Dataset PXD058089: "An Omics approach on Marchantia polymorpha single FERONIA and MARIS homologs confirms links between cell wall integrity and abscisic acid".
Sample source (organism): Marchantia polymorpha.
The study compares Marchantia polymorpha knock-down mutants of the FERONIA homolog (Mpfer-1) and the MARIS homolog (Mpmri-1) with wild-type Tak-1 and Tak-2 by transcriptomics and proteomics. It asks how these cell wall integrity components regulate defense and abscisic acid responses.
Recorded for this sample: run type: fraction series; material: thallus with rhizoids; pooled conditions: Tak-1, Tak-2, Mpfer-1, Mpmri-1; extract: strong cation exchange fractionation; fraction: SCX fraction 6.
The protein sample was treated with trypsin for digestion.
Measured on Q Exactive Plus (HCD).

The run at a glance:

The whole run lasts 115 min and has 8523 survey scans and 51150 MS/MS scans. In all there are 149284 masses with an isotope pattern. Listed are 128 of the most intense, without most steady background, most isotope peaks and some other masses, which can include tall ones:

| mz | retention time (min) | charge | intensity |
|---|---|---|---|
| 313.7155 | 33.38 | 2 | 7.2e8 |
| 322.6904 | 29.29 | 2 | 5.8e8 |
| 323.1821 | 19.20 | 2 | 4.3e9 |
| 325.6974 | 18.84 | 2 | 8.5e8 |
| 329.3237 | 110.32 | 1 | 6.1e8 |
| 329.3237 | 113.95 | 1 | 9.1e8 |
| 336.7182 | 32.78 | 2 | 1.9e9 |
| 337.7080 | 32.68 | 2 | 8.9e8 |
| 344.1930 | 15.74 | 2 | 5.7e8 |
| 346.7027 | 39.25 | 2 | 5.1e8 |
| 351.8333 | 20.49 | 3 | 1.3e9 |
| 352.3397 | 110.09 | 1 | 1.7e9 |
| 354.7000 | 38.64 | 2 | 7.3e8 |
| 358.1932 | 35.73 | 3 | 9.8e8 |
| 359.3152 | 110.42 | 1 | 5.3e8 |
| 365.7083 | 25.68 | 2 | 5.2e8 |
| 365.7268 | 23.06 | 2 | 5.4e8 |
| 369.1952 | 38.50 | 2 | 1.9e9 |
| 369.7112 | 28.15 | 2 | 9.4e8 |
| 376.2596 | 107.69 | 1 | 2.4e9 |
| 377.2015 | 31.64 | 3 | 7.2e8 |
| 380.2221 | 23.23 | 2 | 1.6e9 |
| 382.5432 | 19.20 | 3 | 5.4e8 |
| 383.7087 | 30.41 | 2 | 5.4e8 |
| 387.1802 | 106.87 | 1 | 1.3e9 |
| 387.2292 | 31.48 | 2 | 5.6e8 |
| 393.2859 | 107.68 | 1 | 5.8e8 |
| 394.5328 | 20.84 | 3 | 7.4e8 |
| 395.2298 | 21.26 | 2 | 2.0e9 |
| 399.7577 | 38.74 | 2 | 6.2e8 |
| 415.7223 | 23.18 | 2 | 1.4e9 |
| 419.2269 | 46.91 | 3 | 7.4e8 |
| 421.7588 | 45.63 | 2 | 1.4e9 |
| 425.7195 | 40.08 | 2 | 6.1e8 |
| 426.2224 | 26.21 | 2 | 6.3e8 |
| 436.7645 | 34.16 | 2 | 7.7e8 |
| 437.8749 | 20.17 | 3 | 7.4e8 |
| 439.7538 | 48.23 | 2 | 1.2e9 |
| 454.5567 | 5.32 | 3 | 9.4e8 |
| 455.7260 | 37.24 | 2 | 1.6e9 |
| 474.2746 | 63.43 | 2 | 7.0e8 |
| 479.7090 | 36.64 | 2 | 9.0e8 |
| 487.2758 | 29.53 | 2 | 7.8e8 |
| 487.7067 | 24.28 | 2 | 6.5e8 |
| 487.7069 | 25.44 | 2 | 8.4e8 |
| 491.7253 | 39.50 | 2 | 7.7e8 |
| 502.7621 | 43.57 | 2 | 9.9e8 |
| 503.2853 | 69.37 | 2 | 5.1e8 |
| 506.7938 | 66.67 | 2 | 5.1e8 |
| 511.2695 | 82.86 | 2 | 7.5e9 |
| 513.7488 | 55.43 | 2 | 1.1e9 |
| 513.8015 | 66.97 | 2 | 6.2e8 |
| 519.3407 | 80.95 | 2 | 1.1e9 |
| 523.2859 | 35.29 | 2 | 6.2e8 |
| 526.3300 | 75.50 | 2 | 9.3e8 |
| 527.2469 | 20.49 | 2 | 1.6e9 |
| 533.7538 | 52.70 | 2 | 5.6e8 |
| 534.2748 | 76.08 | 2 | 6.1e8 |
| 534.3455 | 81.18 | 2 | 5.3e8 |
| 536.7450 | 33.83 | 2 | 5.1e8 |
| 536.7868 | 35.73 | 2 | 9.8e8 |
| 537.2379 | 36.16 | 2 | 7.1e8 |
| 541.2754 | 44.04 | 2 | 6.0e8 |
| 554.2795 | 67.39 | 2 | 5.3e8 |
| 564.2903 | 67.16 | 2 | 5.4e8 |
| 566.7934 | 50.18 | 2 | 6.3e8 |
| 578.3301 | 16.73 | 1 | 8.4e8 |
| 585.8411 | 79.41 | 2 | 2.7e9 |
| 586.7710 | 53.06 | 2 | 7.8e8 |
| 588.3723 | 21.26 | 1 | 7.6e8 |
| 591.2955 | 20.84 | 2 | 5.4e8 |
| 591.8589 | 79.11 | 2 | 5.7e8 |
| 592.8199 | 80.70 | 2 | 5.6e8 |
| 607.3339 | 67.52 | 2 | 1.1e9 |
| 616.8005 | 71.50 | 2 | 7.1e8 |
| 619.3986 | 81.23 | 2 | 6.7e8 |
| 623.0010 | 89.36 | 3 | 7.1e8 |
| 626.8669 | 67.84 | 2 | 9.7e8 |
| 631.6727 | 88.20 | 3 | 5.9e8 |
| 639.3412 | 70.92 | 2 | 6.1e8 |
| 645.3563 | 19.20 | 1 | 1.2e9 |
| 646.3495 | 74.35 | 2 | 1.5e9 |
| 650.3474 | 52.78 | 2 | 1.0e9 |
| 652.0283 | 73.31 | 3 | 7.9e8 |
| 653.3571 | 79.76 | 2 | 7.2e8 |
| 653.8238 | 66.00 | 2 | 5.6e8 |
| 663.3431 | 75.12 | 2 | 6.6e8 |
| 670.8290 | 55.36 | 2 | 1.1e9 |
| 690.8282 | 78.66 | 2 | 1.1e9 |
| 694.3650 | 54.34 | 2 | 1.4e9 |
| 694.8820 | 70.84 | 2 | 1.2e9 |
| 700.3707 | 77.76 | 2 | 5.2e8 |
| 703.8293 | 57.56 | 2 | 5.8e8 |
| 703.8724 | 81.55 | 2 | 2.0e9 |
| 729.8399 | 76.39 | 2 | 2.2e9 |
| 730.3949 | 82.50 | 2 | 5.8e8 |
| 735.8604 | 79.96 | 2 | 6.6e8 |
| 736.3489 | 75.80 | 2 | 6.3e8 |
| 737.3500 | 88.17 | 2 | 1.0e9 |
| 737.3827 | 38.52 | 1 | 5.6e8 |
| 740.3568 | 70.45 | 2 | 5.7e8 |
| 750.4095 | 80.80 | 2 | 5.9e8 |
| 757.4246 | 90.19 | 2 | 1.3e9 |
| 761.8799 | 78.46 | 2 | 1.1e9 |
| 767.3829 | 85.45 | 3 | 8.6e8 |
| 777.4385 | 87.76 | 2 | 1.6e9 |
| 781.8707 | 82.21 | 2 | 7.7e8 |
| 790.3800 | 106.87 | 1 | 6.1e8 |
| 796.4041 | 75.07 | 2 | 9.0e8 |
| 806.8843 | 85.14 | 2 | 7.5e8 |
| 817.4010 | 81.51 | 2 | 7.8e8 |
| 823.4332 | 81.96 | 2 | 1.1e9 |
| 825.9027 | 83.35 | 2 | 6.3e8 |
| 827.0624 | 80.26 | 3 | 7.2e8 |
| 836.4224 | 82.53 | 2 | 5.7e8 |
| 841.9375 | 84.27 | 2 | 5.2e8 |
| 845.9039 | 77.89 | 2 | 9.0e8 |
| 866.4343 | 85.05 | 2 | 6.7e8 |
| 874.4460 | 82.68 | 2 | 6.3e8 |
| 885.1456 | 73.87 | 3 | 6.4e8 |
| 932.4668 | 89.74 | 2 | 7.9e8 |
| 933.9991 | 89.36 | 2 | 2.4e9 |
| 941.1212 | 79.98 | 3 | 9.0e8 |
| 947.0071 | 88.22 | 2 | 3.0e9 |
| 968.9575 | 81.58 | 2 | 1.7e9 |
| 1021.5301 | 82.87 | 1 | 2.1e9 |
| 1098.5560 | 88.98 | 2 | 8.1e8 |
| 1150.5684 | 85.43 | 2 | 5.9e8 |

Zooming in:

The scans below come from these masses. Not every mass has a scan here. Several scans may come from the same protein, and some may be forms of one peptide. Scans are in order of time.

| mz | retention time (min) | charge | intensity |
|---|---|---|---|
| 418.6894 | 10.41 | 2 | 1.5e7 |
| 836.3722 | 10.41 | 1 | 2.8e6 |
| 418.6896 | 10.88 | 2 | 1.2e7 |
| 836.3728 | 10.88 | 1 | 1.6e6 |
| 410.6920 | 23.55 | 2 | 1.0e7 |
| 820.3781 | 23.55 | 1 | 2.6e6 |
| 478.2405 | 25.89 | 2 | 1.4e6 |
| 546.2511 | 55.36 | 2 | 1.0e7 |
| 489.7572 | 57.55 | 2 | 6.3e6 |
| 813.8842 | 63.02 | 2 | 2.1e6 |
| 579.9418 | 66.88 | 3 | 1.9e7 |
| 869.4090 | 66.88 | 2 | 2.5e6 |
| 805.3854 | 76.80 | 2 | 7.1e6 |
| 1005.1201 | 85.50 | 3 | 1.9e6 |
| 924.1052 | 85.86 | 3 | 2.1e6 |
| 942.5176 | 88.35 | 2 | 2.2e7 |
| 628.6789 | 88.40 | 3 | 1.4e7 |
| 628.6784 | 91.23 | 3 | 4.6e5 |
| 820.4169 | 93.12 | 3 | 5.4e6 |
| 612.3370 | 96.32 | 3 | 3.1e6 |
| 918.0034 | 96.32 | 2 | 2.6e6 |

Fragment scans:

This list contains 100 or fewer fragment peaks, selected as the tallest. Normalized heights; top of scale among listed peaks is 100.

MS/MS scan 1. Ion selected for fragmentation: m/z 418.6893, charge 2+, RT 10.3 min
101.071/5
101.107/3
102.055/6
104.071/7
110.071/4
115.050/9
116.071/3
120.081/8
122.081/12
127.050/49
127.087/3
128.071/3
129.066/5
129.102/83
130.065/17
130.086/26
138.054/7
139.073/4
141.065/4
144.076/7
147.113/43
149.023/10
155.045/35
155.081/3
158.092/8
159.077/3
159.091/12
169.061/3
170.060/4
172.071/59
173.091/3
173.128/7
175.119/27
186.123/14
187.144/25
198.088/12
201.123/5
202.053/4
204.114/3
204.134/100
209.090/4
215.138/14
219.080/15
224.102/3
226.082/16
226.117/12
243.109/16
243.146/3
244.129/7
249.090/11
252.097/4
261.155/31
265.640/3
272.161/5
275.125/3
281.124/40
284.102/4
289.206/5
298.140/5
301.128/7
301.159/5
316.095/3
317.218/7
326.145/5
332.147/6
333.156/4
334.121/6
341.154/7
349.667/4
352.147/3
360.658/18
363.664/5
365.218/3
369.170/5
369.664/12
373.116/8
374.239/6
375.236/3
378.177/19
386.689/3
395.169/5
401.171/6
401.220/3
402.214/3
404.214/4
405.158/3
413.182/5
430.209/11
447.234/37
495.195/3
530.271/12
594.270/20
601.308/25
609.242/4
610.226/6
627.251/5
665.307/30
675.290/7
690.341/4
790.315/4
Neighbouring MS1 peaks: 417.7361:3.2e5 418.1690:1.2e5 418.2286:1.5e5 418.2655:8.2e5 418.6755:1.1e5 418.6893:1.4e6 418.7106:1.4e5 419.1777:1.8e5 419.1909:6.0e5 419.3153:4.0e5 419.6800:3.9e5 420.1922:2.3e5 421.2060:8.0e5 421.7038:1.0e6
Top candidate: GNAM[+15.9949]WNK [very strong, 99%]
Protein: aconitate hydratase (AXG93_1409s1050, A0A176WHX0)
Marked peaks: 129.102 = y1-18; 172.071 = b2; 147.113 = y1; 447.234 = y3; 155.045 = b2-17; 261.155 = y2; 665.307 = y5; 130.086 = y1-17; 601.308 = y5-64; 594.270 = y4; 226.082 = b3-17; 243.109 = b3; 159.091 = imm. W; 530.271 = y4-64; 430.209 = y3-17; 373.116 = b4-17; 244.129 = y2-17; 144.076 = a2; 301.159 = y5-64(2+); 326.145 = b4-64; 333.156 = y5(2+); 101.107 = imm. K; 386.689 = parent-64(2+); 243.146 = y2-18; 405.158 = internal-AM[+15.9949]W

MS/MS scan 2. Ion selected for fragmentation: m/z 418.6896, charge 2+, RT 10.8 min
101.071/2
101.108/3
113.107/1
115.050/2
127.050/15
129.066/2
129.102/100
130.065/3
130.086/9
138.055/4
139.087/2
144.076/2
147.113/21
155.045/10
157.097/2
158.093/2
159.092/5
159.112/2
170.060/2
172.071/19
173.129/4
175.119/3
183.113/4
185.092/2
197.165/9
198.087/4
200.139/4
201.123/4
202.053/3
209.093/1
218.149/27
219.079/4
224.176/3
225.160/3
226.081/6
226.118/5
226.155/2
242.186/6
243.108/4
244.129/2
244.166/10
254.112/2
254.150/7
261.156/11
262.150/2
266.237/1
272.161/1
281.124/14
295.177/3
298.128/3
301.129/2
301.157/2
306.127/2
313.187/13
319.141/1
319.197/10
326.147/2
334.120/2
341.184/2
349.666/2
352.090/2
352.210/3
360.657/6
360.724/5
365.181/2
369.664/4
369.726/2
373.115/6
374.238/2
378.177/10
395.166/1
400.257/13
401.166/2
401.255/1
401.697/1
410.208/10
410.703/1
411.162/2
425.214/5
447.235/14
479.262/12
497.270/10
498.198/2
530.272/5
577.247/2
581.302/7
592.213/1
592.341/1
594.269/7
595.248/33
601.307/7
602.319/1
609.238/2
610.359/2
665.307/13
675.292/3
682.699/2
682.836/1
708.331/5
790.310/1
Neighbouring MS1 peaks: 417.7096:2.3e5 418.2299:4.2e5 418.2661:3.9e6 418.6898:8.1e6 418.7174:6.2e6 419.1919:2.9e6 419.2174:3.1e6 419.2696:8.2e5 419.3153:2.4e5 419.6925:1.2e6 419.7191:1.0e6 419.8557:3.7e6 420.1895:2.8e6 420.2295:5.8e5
The same precursor as scan 1. The peaks in common include that scan's b2, b3, y1, y2, y3, y4 and y5.
Top candidate: GNAM[+15.9949]WNK [very strong, 99%]
Protein: aconitate hydratase (AXG93_1409s1050, A0A176WHX0)
Marked peaks: 129.102 = y1-18; 147.113 = y1; 172.071 = b2; 447.235 = y3; 665.307 = y5; 261.156 = y2; 155.045 = b2-17; 130.086 = y1-17; 594.269 = y4; 601.307 = y5-64; 226.081 = b3-17; 373.115 = b4-17; 159.092 = imm. W; 530.272 = y4-64; 243.108 = b3; 101.108 = imm. K; 577.247 = y4-17; 244.129 = y2-17; 144.076 = a2; 326.147 = b4-64

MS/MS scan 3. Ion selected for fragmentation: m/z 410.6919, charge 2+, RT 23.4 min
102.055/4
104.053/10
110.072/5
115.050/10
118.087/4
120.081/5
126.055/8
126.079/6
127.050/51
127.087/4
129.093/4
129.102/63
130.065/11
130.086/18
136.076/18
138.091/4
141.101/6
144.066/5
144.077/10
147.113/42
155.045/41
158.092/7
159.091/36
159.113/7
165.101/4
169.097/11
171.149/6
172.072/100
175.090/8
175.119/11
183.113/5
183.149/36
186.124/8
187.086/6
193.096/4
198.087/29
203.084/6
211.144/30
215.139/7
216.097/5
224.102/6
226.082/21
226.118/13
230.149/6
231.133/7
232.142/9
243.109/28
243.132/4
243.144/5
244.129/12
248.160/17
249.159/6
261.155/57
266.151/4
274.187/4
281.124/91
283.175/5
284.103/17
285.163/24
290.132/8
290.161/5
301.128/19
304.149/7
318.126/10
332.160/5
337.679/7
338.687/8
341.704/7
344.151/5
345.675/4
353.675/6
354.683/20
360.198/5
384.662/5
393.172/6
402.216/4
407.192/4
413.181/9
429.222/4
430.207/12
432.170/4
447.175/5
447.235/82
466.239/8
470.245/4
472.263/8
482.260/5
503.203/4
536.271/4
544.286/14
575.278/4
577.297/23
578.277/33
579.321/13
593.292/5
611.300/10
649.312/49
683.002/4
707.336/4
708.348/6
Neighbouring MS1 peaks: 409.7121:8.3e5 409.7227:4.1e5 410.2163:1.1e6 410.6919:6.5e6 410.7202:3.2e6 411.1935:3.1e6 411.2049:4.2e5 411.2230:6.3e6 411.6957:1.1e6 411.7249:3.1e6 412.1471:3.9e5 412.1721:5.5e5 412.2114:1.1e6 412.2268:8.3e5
Against scan 1, this peptide measures about 15.99 Da lighter. Shared peaks include scan 1's b2, b3, y1, y2 and y3. Shifted by that mass: that scan's y4 to 578.277, y5 to 649.312.
Top candidate: GNAMWNK [very strong, 99%]
Protein: aconitate hydratase (AXG93_1409s1050, A0A176WHX0)
Marked peaks: 172.072 = b2; 447.235 = y3; 129.102 = y1-18; 261.155 = y2; 649.312 = y5; 147.113 = y1; 155.045 = b2-17; 159.091 = imm. W; 578.277 = y4; 243.109 = b3; 226.082 = b3-17; 301.128 = internal-WN; 130.086 = y1-17; 244.129 = y2-17; 430.207 = y3-17; 318.126 = internal-MW; 144.077 = a2; 104.053 = imm. M; 175.090 = internal-AM-28; 290.132 = internal-MW-28; 203.084 = internal-AM; 243.144 = y2-18; 429.222 = y3-18; 432.170 = internal-MWN

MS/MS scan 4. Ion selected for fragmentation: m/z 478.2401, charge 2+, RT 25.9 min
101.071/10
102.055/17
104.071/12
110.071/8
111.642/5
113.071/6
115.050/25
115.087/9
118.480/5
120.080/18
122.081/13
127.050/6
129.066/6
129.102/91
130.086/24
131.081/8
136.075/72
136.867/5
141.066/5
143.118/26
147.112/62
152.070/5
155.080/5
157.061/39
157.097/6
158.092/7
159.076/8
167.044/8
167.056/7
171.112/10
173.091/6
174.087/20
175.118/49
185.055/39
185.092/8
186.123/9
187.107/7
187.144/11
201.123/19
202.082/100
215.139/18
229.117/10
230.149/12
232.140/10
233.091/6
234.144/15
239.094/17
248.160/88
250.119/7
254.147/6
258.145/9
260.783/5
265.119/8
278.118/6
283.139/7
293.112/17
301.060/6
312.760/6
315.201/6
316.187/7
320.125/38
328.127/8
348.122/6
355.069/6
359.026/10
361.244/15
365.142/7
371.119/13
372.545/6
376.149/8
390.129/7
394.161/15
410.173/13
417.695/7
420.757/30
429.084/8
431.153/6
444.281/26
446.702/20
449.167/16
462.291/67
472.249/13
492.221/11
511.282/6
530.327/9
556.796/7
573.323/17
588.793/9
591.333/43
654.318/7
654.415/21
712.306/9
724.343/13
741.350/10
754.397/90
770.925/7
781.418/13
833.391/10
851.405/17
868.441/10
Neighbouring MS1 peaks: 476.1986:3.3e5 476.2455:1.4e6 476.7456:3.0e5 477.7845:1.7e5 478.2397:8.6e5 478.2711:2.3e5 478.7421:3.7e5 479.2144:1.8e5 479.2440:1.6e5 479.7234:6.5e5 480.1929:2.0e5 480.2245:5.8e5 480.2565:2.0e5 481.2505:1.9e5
Top candidate: SNYETITK [very strong, 99%]
Protein: aconitate hydratase (AXG93_1409s1050, A0A176WHX0)
Marked peaks: 202.082 = b2; 129.102 = y1-18; 754.397 = y6; 248.160 = y2; 136.075 = imm. Y; 462.291 = y4; 147.112 = y1; 591.333 = y5; 185.055 = b2-17; 444.281 = y4-18; 130.086 = y1-17; 174.087 = a2; 215.139 = internal-TI; 851.405 = y7-17; 573.323 = y5-18; 102.055 = imm. E; 293.112 = internal-YE; 394.161 = internal-YET; 361.244 = y3; 230.149 = y2-18; 187.144 = internal-TI-28; 868.441 = y7; 265.119 = internal-YE-28; 376.149 = internal-YET-18; 316.187 = internal-TIT; 365.142 = b3; 348.122 = b3-17

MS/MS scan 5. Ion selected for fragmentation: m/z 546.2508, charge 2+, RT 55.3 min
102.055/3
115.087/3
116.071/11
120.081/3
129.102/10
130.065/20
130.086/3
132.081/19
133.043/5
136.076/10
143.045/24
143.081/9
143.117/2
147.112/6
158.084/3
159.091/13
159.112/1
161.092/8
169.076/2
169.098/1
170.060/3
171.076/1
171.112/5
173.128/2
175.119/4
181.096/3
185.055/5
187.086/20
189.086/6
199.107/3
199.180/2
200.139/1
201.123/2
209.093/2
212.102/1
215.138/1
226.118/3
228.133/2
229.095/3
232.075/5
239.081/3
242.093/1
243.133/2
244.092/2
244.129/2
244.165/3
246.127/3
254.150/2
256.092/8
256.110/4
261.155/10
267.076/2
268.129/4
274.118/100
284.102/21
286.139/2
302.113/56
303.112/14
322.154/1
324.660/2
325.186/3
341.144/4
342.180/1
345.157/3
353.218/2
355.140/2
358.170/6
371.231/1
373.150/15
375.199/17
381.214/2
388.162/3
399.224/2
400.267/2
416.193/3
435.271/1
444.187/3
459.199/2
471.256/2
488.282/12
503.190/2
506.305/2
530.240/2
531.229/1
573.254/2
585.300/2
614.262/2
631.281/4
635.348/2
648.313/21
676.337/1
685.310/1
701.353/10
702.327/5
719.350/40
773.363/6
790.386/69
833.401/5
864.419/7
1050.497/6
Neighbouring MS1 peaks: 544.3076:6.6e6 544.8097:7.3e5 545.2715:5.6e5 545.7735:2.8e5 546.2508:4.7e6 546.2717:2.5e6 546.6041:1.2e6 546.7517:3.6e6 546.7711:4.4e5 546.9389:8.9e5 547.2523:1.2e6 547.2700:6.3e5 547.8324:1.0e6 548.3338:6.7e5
Top candidate: DWAAC[+57.0215]LNNK [very strong, 99%]
Protein: aconitate hydratase (AXG93_1409s1050, A0A176WHX0)
Marked peaks: 274.118 = a2; 790.386 = y7; 302.113 = b2; 719.350 = y6; 284.102 = b2-18; 648.313 = y5; 375.199 = y3; 373.150 = b3; 303.112 = internal-AAC[+57.0215]; 159.091 = imm. W; 488.282 = y4; 129.102 = y1-18; 261.155 = y2; 143.081 = internal-AA; 147.112 = y1; 358.170 = y3-17; 773.363 = y7-17; 702.327 = y6-17; 133.043 = imm. C(cam); 232.075 = internal-AC[+57.0215]; 631.281 = y5-17; 345.157 = a3; 444.187 = b4; 130.086 = y1-17; 416.193 = a4; 388.162 = internal-C[+57.0215]LN; 115.087 = internal-AA-28; 324.660 = y5(2+); 244.129 = y2-17; 471.256 = y4-17; 355.140 = b3-18; 459.199 = internal-AC[+57.0215]LN; 228.133 = internal-LN; 200.139 = internal-LN-28
Looks chimeric with: STPTSIWYGEDRPK, charge 3, m/z 546.27; its peaks: 189.086 = b2; 244.165 = y2; 286.139 = b3; 400.267 = y3; 701.353 = y6; 864.419 = y7; 1050.497 = y8

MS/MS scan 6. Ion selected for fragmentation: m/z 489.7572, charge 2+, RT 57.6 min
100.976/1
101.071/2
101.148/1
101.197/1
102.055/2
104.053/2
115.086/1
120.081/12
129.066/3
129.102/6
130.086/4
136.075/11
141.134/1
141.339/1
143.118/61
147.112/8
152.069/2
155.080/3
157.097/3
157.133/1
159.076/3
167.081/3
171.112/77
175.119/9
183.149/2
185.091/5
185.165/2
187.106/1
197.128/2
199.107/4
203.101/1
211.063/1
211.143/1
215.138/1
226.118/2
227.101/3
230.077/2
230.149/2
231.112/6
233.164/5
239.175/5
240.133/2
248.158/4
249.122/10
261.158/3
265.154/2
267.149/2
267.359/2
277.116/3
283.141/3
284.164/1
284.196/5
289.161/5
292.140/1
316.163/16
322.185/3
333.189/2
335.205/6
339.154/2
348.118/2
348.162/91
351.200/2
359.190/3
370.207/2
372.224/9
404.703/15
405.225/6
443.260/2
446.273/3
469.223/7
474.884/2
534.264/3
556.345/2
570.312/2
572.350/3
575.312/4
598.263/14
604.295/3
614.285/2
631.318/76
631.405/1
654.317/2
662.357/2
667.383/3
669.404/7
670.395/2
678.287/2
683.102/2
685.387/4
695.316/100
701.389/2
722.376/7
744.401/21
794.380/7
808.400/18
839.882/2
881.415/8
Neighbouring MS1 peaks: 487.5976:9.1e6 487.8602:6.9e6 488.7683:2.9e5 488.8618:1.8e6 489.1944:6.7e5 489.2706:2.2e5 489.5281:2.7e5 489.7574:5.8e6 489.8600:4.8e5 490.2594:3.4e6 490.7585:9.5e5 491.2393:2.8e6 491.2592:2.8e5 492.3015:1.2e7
Top candidate: AVLPEM[+15.9949]FR [very strong, 99%]
Protein: aconitate hydratase (AXG93_1409s1050, A0A176WHX0)
Marked peaks: 695.316 = y5; 348.162 = y5(2+); 171.112 = b2; 631.318 = y5-64; 143.118 = a2; 744.401 = y6-64; 808.400 = y6; 316.163 = y5-64(2+); 404.703 = y6(2+); 598.263 = y4; 120.081 = imm. F; 175.119 = y1; 469.223 = y3; 405.225 = y3-64; 284.196 = b3; 199.107 = internal-PE-28; 227.101 = internal-PE; 534.264 = y4-64; 322.185 = y2; 183.149 = internal-LP-28; 102.055 = imm. E; 678.287 = y5-17; 104.053 = imm. M; 339.154 = y5-18(2+); 211.143 = internal-LP

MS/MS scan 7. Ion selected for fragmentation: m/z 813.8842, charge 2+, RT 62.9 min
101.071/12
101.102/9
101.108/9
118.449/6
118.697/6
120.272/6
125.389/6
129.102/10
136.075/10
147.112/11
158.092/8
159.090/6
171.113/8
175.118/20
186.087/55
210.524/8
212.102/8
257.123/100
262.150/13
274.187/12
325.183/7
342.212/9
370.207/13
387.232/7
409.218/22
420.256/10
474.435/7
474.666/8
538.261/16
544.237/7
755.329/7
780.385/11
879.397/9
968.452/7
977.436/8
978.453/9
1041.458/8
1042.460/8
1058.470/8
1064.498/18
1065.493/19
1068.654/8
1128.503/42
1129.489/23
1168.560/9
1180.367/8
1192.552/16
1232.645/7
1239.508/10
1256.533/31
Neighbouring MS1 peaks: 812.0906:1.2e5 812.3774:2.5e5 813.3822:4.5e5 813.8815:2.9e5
Top candidate: ANALQSNM[+15.9949]ELEFSR selected as M+1 [very strong, 99%]
Protein: aconitate hydratase (AXG93_1409s1050, A0A176WHX0)
Marked peaks: 257.123 = b3; 186.087 = b2; 1128.503 = y9; 409.218 = y3; 175.118 = y1; 1065.493 = y9-64 isotope; 1064.498 = y9-64; 538.261 = y4; 1192.552 = y10-64; 370.207 = b4; 262.150 = y2; 101.071 = imm. Q; 780.385 = y6; 342.212 = a4; 1042.460 = y8 isotope; 1041.458 = y8; 158.092 = a2

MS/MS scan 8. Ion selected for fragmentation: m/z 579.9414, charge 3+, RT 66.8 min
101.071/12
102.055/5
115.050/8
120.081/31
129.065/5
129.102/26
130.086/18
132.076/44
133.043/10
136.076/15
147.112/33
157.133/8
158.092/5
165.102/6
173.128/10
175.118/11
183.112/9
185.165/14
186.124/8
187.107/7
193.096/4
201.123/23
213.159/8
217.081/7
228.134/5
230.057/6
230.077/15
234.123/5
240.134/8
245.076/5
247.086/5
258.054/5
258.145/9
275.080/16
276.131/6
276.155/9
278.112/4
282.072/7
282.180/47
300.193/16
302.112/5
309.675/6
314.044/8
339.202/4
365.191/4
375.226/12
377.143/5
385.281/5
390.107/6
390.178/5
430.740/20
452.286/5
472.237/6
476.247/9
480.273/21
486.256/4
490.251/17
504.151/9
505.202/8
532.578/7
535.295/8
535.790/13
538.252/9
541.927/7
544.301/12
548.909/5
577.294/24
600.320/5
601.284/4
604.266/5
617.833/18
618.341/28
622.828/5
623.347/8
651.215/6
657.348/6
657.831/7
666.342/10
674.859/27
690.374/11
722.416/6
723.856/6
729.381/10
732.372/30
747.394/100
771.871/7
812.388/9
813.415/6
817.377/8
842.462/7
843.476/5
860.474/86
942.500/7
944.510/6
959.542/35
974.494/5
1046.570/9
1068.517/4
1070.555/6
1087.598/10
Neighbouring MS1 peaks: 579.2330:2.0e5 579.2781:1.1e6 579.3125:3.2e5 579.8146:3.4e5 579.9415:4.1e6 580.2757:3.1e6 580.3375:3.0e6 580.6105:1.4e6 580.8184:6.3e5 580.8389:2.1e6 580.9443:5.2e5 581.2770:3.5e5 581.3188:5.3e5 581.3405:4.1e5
Top candidate: NC[+57.0215]DNFQVLEKDVEK [very strong, 99%]
Protein: aconitate hydratase (AXG93_1409s1050, A0A176WHX0)
Marked peaks: 747.394 = y6; 860.474 = y7; 959.542 = y8; 147.112 = y1; 120.081 = imm. F; 732.372 = y12(2+); 618.341 = y5; 674.859 = y11(2+); 129.102 = y1-18; 480.273 = y8(2+); 430.740 = y7(2+); 130.086 = y1-17; 617.833 = y10(2+); 490.251 = y4; 275.080 = b2; 230.077 = internal-DN; 185.165 = internal-VL-28; 535.790 = y9-17(2+); 375.226 = y3; 544.301 = y9(2+); 101.071 = imm. Q; 729.381 = y6-18; 666.342 = y11-17(2+); 133.043 = imm. C(cam); 1087.598 = y9; 276.155 = y2; 812.388 = y13(2+); 258.145 = y2-18; 504.151 = b4; 213.159 = internal-VL; 535.295 = y9-18(2+); 505.202 = internal-DNFQ; 541.927 = y13(3+); 842.462 = y7-18; 651.215 = b5; 309.675 = y5(2+); 472.237 = y4-18; 723.856 = y12-17(2+); 390.107 = b3; 377.143 = internal-DNF; 102.055 = imm. E; 247.086 = a2; 258.054 = b2-17; 228.134 = internal-QV; 390.178 = internal-NFQ; 365.191 = y6-18(2+); 486.256 = internal-LEKD
Looks chimeric with: LSVIGLTGTNGK, charge 2, m/z 580.34; its peaks: 201.123 = b2; 300.193 = b3; 476.247 = y5; 577.294 = y6; 690.374 = y7

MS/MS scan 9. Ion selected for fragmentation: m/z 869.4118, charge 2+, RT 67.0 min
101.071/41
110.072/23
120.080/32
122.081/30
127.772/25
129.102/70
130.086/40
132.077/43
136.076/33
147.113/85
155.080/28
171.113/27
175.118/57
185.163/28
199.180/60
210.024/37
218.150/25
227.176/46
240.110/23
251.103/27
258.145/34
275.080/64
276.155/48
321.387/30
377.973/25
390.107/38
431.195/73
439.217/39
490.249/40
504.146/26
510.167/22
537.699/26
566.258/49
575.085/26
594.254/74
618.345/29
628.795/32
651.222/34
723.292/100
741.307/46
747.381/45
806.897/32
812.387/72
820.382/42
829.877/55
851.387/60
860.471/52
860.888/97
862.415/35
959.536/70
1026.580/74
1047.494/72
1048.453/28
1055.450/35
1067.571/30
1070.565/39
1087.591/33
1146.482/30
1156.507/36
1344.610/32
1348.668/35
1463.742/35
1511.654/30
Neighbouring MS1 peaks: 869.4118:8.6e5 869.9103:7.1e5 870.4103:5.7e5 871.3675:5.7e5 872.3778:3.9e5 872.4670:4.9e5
Same neutral mass as scan 8, at another charge and at about the same time. The peaks in common include that scan's y2, y4, y5, y6, y7, y8, y9 and y13(2+).
Top candidate: NC[+57.0215]DNFQVLEKDVEK [very strong, 99%]
Protein: aconitate hydratase (AXG93_1409s1050, A0A176WHX0)
Marked peaks: 860.888 = parent-17(2+); 147.113 = y1; 812.387 = y13(2+); 129.102 = y1-18; 959.536 = y8; 275.080 = b2; 860.471 = y7; 276.155 = y2; 747.381 = y6; 101.071 = imm. Q; 490.249 = y4; 130.086 = y1-17; 1070.565 = y9-17; 390.107 = b3; 1463.742 = y12; 258.145 = y2-18; 651.222 = b5; 1087.591 = y9; 120.080 = imm. F; 618.345 = y5; 504.146 = b4

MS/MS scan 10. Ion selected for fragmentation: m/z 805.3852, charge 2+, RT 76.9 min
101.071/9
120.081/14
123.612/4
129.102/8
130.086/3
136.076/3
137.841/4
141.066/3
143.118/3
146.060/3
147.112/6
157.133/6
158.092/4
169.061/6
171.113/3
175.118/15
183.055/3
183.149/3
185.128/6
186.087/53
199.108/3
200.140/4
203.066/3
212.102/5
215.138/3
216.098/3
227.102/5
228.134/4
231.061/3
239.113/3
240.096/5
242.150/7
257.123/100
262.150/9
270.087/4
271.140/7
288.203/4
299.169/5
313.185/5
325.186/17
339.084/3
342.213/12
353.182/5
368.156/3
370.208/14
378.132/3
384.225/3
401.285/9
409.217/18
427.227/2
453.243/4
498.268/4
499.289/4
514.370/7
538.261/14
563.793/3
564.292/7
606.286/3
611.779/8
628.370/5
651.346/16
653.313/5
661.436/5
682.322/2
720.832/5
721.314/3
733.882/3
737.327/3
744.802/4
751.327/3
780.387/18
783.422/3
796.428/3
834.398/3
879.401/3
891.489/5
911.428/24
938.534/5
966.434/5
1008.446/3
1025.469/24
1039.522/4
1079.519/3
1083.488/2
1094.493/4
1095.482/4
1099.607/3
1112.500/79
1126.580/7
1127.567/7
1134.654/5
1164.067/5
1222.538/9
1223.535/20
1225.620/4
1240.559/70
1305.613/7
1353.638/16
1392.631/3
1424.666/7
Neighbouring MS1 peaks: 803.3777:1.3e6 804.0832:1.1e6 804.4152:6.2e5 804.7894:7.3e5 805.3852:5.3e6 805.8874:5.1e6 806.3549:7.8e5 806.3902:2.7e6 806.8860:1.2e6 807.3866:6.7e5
Top candidate: ANALQSNMELEFSR [very strong, 99%]
Protein: aconitate hydratase (AXG93_1409s1050, A0A176WHX0)
Marked peaks: 257.123 = b3; 1112.500 = y9; 1240.559 = y10; 186.087 = b2; 1025.469 = y8; 911.428 = y7; 1223.535 = y10-17; 409.217 = y3; 780.387 = y6; 651.346 = y5; 1353.638 = y11; 175.118 = y1; 538.261 = y4; 120.081 = imm. F; 370.208 = b4; 342.213 = a4; 262.150 = y2; 1222.538 = y10-18; 101.071 = imm. Q; 611.779 = y10-18(2+); 242.150 = internal-LQ; 185.128 = internal-AL; 169.061 = b2-17; 157.133 = internal-AL-28; 313.185 = internal-ALQ; 299.169 = internal-NAL; 240.096 = b3-17; 353.182 = b4-17; 498.268 = b5; 1095.482 = y9-17; 158.092 = a2; 1094.493 = y9-18; 1008.446 = y8-17; 216.098 = internal-QS; 239.113 = b3-18; 427.227 = internal-NALQ

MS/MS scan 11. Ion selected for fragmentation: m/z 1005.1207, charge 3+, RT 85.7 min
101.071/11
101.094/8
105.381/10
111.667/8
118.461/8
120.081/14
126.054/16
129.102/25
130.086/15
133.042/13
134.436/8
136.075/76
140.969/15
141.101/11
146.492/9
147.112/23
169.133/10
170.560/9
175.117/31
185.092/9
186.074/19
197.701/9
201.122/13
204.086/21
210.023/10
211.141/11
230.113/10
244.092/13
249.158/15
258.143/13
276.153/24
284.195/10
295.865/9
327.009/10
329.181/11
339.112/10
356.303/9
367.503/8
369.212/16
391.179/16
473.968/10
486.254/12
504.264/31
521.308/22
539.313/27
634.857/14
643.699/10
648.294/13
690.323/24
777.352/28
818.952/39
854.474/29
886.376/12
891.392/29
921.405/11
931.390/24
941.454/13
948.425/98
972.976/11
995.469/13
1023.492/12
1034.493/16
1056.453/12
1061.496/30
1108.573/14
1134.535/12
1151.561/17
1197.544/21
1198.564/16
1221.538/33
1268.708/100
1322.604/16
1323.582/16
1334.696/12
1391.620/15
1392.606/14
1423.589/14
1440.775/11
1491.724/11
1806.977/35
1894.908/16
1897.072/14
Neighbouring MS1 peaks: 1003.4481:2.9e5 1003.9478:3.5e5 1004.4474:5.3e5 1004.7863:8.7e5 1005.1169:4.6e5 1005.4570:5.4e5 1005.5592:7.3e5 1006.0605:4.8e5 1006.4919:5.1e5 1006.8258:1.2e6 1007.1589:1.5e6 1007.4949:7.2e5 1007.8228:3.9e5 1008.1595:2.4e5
Top candidate: YLDQQGFSLVGYGC[+57.0215]TTC[+57.0215]IGNSGELDEK selected as M+2 [very strong, 99%]
Protein: aconitate hydratase (AXG93_1409s1050, A0A176WHX0)
Marked peaks: 948.425 = y9; 136.075 = imm. Y; 1221.538 = y11; 504.264 = y4; 1061.496 = y10; 891.392 = y8; 777.352 = y7; 129.102 = y1-18; 276.153 = y2; 931.390 = y9-17; 690.323 = y6; 147.112 = y1; 1151.561 = b10; 391.179 = y3; 1322.604 = y12; 1034.493 = b9-18; 130.086 = y1-17; 249.158 = a2; 120.081 = imm. F; 133.042 = imm. C(cam); 258.143 = y2-18; 648.294 = b5; 1134.535 = b10-17; 486.254 = y4-18; 101.071 = imm. Q; 921.405 = b8-18

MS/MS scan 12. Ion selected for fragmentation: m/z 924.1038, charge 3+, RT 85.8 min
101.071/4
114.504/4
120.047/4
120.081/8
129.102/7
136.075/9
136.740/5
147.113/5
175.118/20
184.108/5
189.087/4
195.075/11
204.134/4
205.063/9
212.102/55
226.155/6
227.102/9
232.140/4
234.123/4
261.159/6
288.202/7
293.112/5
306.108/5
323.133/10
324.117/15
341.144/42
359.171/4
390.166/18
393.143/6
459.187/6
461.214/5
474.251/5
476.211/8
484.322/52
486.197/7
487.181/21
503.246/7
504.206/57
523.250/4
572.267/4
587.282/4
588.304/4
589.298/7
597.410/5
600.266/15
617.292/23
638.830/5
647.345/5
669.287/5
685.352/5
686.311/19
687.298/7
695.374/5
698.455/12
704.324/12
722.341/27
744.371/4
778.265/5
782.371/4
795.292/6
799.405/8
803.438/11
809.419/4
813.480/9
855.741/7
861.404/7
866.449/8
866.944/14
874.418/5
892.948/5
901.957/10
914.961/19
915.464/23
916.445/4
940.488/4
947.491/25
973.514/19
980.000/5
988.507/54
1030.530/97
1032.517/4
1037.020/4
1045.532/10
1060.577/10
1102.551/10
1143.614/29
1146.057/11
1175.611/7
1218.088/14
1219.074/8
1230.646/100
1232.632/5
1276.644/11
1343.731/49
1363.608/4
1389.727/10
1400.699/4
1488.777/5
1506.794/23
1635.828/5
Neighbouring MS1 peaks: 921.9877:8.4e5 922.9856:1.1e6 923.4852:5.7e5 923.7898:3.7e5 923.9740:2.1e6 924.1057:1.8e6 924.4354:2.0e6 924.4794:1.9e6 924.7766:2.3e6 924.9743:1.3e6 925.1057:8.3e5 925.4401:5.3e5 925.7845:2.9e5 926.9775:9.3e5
Top candidate: STM[+15.9949]GSSNNPFNEVLTDLPKPGGGSYGK [very strong, 99%]
Protein: aconitate hydratase (AXG93_1409s1050, A0A176WHX0)
Marked peaks: 212.102 = internal-PGG; 988.507 = y19(2+); 722.341 = y8; 947.491 = y10; 1218.088 = y24(2+); 866.944 = y17(2+) isotope; 1146.057 = y22(2+); 1276.644 = y13; 1060.577 = y11; 1045.532 = y20(2+); 1102.551 = y21(2+); 1389.727 = y14; 136.075 = imm. Y; 120.081 = imm. F; 866.449 = y17(2+); 129.102 = y1-18; 1175.611 = y12; 861.404 = y25(3+); 393.143 = b4; 795.292 = b8; 474.251 = y10(2+); 980.000 = y19-17(2+); 147.113 = y1; 778.265 = b8-17; 695.374 = y14(2+); 638.830 = y13(2+); 204.134 = y2; 809.419 = y16(2+); 587.282 = internal-PFNEV; 1037.020 = y20-17(2+); 588.304 = y12(2+); 189.087 = b2; 359.171 = internal-NPF

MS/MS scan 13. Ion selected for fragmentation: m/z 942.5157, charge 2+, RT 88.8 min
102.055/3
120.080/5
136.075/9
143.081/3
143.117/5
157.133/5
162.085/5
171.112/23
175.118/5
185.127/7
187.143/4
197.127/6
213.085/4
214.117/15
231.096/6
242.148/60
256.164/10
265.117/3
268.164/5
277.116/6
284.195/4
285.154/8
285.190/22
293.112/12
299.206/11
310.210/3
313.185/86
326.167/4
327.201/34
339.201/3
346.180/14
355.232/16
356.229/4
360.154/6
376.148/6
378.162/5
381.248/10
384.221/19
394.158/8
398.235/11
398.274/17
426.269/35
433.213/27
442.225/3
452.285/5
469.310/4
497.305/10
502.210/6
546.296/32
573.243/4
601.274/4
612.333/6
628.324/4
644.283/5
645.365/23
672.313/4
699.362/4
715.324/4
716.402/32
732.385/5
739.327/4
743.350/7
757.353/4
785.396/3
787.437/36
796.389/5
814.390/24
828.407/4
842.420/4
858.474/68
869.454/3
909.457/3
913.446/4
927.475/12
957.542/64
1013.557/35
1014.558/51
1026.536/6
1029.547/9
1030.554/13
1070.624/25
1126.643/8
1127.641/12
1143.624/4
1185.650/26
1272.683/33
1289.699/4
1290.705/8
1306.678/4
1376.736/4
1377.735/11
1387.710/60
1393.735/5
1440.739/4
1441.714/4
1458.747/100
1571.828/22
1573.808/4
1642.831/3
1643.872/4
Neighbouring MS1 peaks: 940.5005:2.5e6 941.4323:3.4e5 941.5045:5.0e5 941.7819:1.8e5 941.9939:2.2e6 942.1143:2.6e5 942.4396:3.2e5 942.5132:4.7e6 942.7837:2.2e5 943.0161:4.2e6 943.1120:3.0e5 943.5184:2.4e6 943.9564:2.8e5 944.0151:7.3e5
Top candidate: VAAAIADSDIVAAAVLSGNR [very strong, 99%]
Protein: aconitate hydratase (AXG93_1409s1050, A0A176WHX0)
Marked peaks: 1458.747 = y15; 313.185 = b4; 858.474 = y9; 957.542 = y10; 242.148 = b3; 1387.710 = y14; 787.437 = y8; 426.269 = b5; 327.201 = internal-AAAI; 1272.683 = y13; 716.402 = y7; 546.296 = y5; 433.213 = y4; 1185.650 = y12; 1070.624 = y11; 814.390 = b9; 645.365 = y6; 171.112 = b2; 1571.828 = y16; 285.190 = a4; 398.274 = a5; 355.232 = internal-IVAA; 214.117 = internal-AAA; 346.180 = y3; 927.475 = b10; 497.305 = b6; 256.164 = internal-AAI; 185.127 = internal-AI; 1026.536 = b11; 612.333 = b7; 175.118 = y1; 143.117 = a2; 157.133 = internal-AI-28; 1440.739 = y15-18; 284.195 = internal-IVA; 1441.714 = y15-17; 469.310 = a6; 699.362 = b8; 143.081 = internal-AA; 909.457 = b10-18

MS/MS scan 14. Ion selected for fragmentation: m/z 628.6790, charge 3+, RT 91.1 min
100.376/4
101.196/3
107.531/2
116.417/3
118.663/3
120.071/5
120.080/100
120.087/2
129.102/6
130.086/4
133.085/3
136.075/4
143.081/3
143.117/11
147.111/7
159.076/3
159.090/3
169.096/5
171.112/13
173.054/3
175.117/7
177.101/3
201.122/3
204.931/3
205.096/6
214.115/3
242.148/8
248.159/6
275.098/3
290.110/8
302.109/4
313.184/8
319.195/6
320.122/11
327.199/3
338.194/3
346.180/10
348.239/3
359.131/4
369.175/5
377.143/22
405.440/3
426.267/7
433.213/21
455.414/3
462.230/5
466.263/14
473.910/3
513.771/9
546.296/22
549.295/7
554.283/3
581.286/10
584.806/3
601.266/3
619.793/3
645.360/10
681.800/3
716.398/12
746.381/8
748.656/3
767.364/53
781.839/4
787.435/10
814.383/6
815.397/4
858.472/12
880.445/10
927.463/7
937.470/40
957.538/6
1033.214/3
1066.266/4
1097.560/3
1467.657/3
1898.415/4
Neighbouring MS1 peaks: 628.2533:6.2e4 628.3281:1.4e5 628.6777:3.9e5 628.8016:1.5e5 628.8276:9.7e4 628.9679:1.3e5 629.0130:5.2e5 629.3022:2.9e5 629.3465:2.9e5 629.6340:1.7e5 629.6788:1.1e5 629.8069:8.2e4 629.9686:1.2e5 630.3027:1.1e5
Same neutral mass as scan 13, in a different charge state, but 2 min later. Recurring here: scan 13's y3, y4, y5, y6, y7, y8, y9 and y10.
Top candidate: VAAAIADSDIVAAAVLSGNR [very strong, 99%]
Protein: aconitate hydratase (AXG93_1409s1050, A0A176WHX0)
Marked peaks: 546.296 = y5; 433.213 = y4; 171.112 = b2; 716.398 = y7; 858.472 = y9; 143.117 = a2; 787.435 = y8; 346.180 = y3; 645.360 = y6; 242.148 = b3; 313.184 = b4; 175.117 = y1; 927.463 = b10; 426.267 = b5; 814.383 = b9; 957.538 = y10; 327.199 = internal-AAAI; 214.115 = internal-AAA
Looks chimeric with: DGFGIWDFATK, charge 2, m/z 628.80; its peaks: 147.111 = y1; 173.054 = b2; 248.159 = y2; 319.195 = y3; 320.122 = b3; 377.143 = b4; 466.263 = y4; 581.286 = y5; 767.364 = y6; 880.445 = y7; 937.470 = y8

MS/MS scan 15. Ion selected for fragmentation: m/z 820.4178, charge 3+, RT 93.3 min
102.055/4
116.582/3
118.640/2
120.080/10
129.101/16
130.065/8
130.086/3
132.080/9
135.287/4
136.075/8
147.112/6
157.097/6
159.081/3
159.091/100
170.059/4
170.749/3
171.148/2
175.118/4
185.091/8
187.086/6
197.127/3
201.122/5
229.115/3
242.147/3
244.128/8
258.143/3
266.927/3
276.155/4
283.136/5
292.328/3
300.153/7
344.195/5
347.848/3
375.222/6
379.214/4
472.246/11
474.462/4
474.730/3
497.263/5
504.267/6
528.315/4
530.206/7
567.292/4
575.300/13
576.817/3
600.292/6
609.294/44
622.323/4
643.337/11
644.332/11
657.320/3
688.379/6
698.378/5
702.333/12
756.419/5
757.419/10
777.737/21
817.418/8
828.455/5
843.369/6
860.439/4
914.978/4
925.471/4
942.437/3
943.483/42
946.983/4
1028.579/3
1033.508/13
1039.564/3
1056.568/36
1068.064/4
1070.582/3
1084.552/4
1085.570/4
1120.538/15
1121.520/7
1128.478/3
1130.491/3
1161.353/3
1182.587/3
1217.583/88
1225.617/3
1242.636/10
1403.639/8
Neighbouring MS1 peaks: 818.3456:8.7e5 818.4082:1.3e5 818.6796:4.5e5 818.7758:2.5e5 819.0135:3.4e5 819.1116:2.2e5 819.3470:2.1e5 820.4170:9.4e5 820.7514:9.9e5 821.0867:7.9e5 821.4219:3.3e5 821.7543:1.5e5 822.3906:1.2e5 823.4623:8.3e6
Top candidate: DGKPVFLADIWPSSEEIAEVEK [very strong, 99%]
Protein: aconitate hydratase (AXG93_1409s1050, A0A176WHX0)
Marked peaks: 159.091 = imm. W; 1217.583 = y11; 609.294 = y11(2+); 943.483 = b9; 1056.568 = b10; 129.101 = y1-18; 1120.538 = y10; 575.300 = y5; 1033.508 = y9; 702.333 = y12(2+); 644.332 = b6; 472.246 = b9(2+); 643.337 = internal-PVFLAD; 1242.636 = b11; 757.419 = b7; 120.080 = imm. F; 185.091 = internal-PS; 130.065 = y2-17(2+); 817.418 = y7; 300.153 = internal-LAD; 530.206 = internal-PSSEE; 600.292 = y11-18(2+); 688.379 = y6; 375.222 = y3; 157.097 = internal-PS-28; 147.112 = y1; 504.267 = y4; 344.195 = internal-PVF; 497.263 = b5; 201.122 = internal-DI-28; 828.455 = b8; 283.136 = b3-18; 528.315 = internal-PVFLA; 379.214 = b7(2+); 102.055 = imm. E; 925.471 = b9-18; 276.155 = y2; 130.086 = y1-17; 1225.617 = b11-17; 197.127 = internal-PV; 229.115 = internal-DI; 258.143 = y2-18

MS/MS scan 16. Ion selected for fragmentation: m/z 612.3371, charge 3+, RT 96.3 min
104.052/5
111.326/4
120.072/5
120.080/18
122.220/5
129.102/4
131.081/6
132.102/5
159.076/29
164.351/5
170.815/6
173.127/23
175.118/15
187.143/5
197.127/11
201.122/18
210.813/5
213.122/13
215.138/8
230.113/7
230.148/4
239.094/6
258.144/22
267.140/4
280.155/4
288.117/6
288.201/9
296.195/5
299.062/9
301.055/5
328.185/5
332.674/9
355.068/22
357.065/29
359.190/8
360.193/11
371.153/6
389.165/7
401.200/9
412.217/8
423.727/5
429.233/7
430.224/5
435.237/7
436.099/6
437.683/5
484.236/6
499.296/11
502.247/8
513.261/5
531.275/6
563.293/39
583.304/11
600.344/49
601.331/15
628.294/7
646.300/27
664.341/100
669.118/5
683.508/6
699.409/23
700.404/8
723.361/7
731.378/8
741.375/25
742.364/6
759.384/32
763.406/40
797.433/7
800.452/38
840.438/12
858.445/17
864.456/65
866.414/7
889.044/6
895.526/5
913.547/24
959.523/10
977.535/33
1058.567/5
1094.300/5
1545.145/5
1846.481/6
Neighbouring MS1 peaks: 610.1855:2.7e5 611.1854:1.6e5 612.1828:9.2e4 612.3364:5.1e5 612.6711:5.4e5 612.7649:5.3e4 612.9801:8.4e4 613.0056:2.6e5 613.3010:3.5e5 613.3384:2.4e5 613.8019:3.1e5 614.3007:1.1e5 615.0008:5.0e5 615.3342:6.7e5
Top candidate: TGVTATDLVLTVTQM[+15.9949]LR [very strong, 99%]
Protein: aconitate hydratase (AXG93_1409s1050, A0A176WHX0)
Marked peaks: 664.341 = y5; 864.456 = y7; 600.344 = y5-64; 763.406 = y6; 563.293 = y4; 800.452 = y7-64; 977.535 = y8; 759.384 = b8; 159.076 = b2; 646.300 = b7; 741.375 = b8-18; 913.547 = y8-64; 699.409 = y6-64; 173.127 = internal-VT-28; 258.144 = b3; 201.122 = internal-VT; 858.445 = b9; 175.118 = y1; 840.438 = b9-18; 499.296 = y4-64; 197.127 = internal-LT-18; 959.523 = y8-18; 332.674 = y5(2+); 401.200 = internal-ATDL; 288.201 = y2; 359.190 = b4; 215.138 = internal-LT; 412.217 = b5-18; 429.233 = internal-TDLV; 230.113 = internal-TQ; 628.294 = b7-18; 435.237 = y3; 389.165 = internal-TATD; 131.081 = a2; 288.117 = internal-ATD; 531.275 = b6; 104.052 = imm. M; 430.224 = b5; 187.143 = internal-LT-28; 513.261 = b6-18; 328.185 = internal-DLV; 423.727 = y7-18(2+); 230.148 = a3

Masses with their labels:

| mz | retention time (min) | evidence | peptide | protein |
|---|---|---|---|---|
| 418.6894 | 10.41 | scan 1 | GNAM[+15.9949]WNK | aconitate hydratase (A0A176WHX0) |
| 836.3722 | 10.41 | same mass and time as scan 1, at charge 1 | GNAM[+15.9949]WNK | aconitate hydratase (A0A176WHX0) |
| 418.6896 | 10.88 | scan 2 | GNAM[+15.9949]WNK | aconitate hydratase (A0A176WHX0) |
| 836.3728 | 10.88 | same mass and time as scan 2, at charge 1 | GNAM[+15.9949]WNK | aconitate hydratase (A0A176WHX0) |
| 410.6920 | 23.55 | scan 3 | GNAMWNK | aconitate hydratase (A0A176WHX0) |
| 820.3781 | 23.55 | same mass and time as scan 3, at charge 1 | GNAMWNK | aconitate hydratase (A0A176WHX0) |
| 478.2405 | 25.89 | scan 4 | SNYETITK | aconitate hydratase (A0A176WHX0) |
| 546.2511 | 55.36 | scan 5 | DWAAC[+57.0215]LNNK | aconitate hydratase (A0A176WHX0) |
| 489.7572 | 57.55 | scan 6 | AVLPEM[+15.9949]FR | aconitate hydratase (A0A176WHX0) |
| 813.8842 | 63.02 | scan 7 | ANALQSNM[+15.9949]ELEFSR selected as M+1 | aconitate hydratase (A0A176WHX0) |
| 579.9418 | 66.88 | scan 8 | NC[+57.0215]DNFQVLEKDVEK | aconitate hydratase (A0A176WHX0) |
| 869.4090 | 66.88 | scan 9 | NC[+57.0215]DNFQVLEKDVEK | aconitate hydratase (A0A176WHX0) |
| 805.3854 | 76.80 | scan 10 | ANALQSNMELEFSR | aconitate hydratase (A0A176WHX0) |
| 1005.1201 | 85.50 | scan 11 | YLDQQGFSLVGYGC[+57.0215]TTC[+57.0215]IGNSGELDEK selected as M+2 | aconitate hydratase (A0A176WHX0) |
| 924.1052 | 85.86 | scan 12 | STM[+15.9949]GSSNNPFNEVLTDLPKPGGGSYGK | aconitate hydratase (A0A176WHX0) |
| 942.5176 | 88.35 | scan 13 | VAAAIADSDIVAAAVLSGNR | aconitate hydratase (A0A176WHX0) |
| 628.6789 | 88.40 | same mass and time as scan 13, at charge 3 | VAAAIADSDIVAAAVLSGNR | aconitate hydratase (A0A176WHX0) |
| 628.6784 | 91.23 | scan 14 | VAAAIADSDIVAAAVLSGNR | aconitate hydratase (A0A176WHX0) |
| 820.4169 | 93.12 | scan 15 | DGKPVFLADIWPSSEEIAEVEK | aconitate hydratase (A0A176WHX0) |
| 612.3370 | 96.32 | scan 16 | TGVTATDLVLTVTQM[+15.9949]LR | aconitate hydratase (A0A176WHX0) |
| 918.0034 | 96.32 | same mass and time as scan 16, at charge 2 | TGVTATDLVLTVTQM[+15.9949]LR | aconitate hydratase (A0A176WHX0) |

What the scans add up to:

- Scans 1, 2, 3, 4, 5, 6, 7, 8, 9, 10, 11, 12, 13, 14, 15 and 16: 11 peptides of aconitate hydratase (AXG93_1409s1050, A0A176WHX0). These scans cover residues 232-258, 287-300, 374-387, 491-507, 626-634, 728-774, 818-839 and 841-863 of its 1132 residues.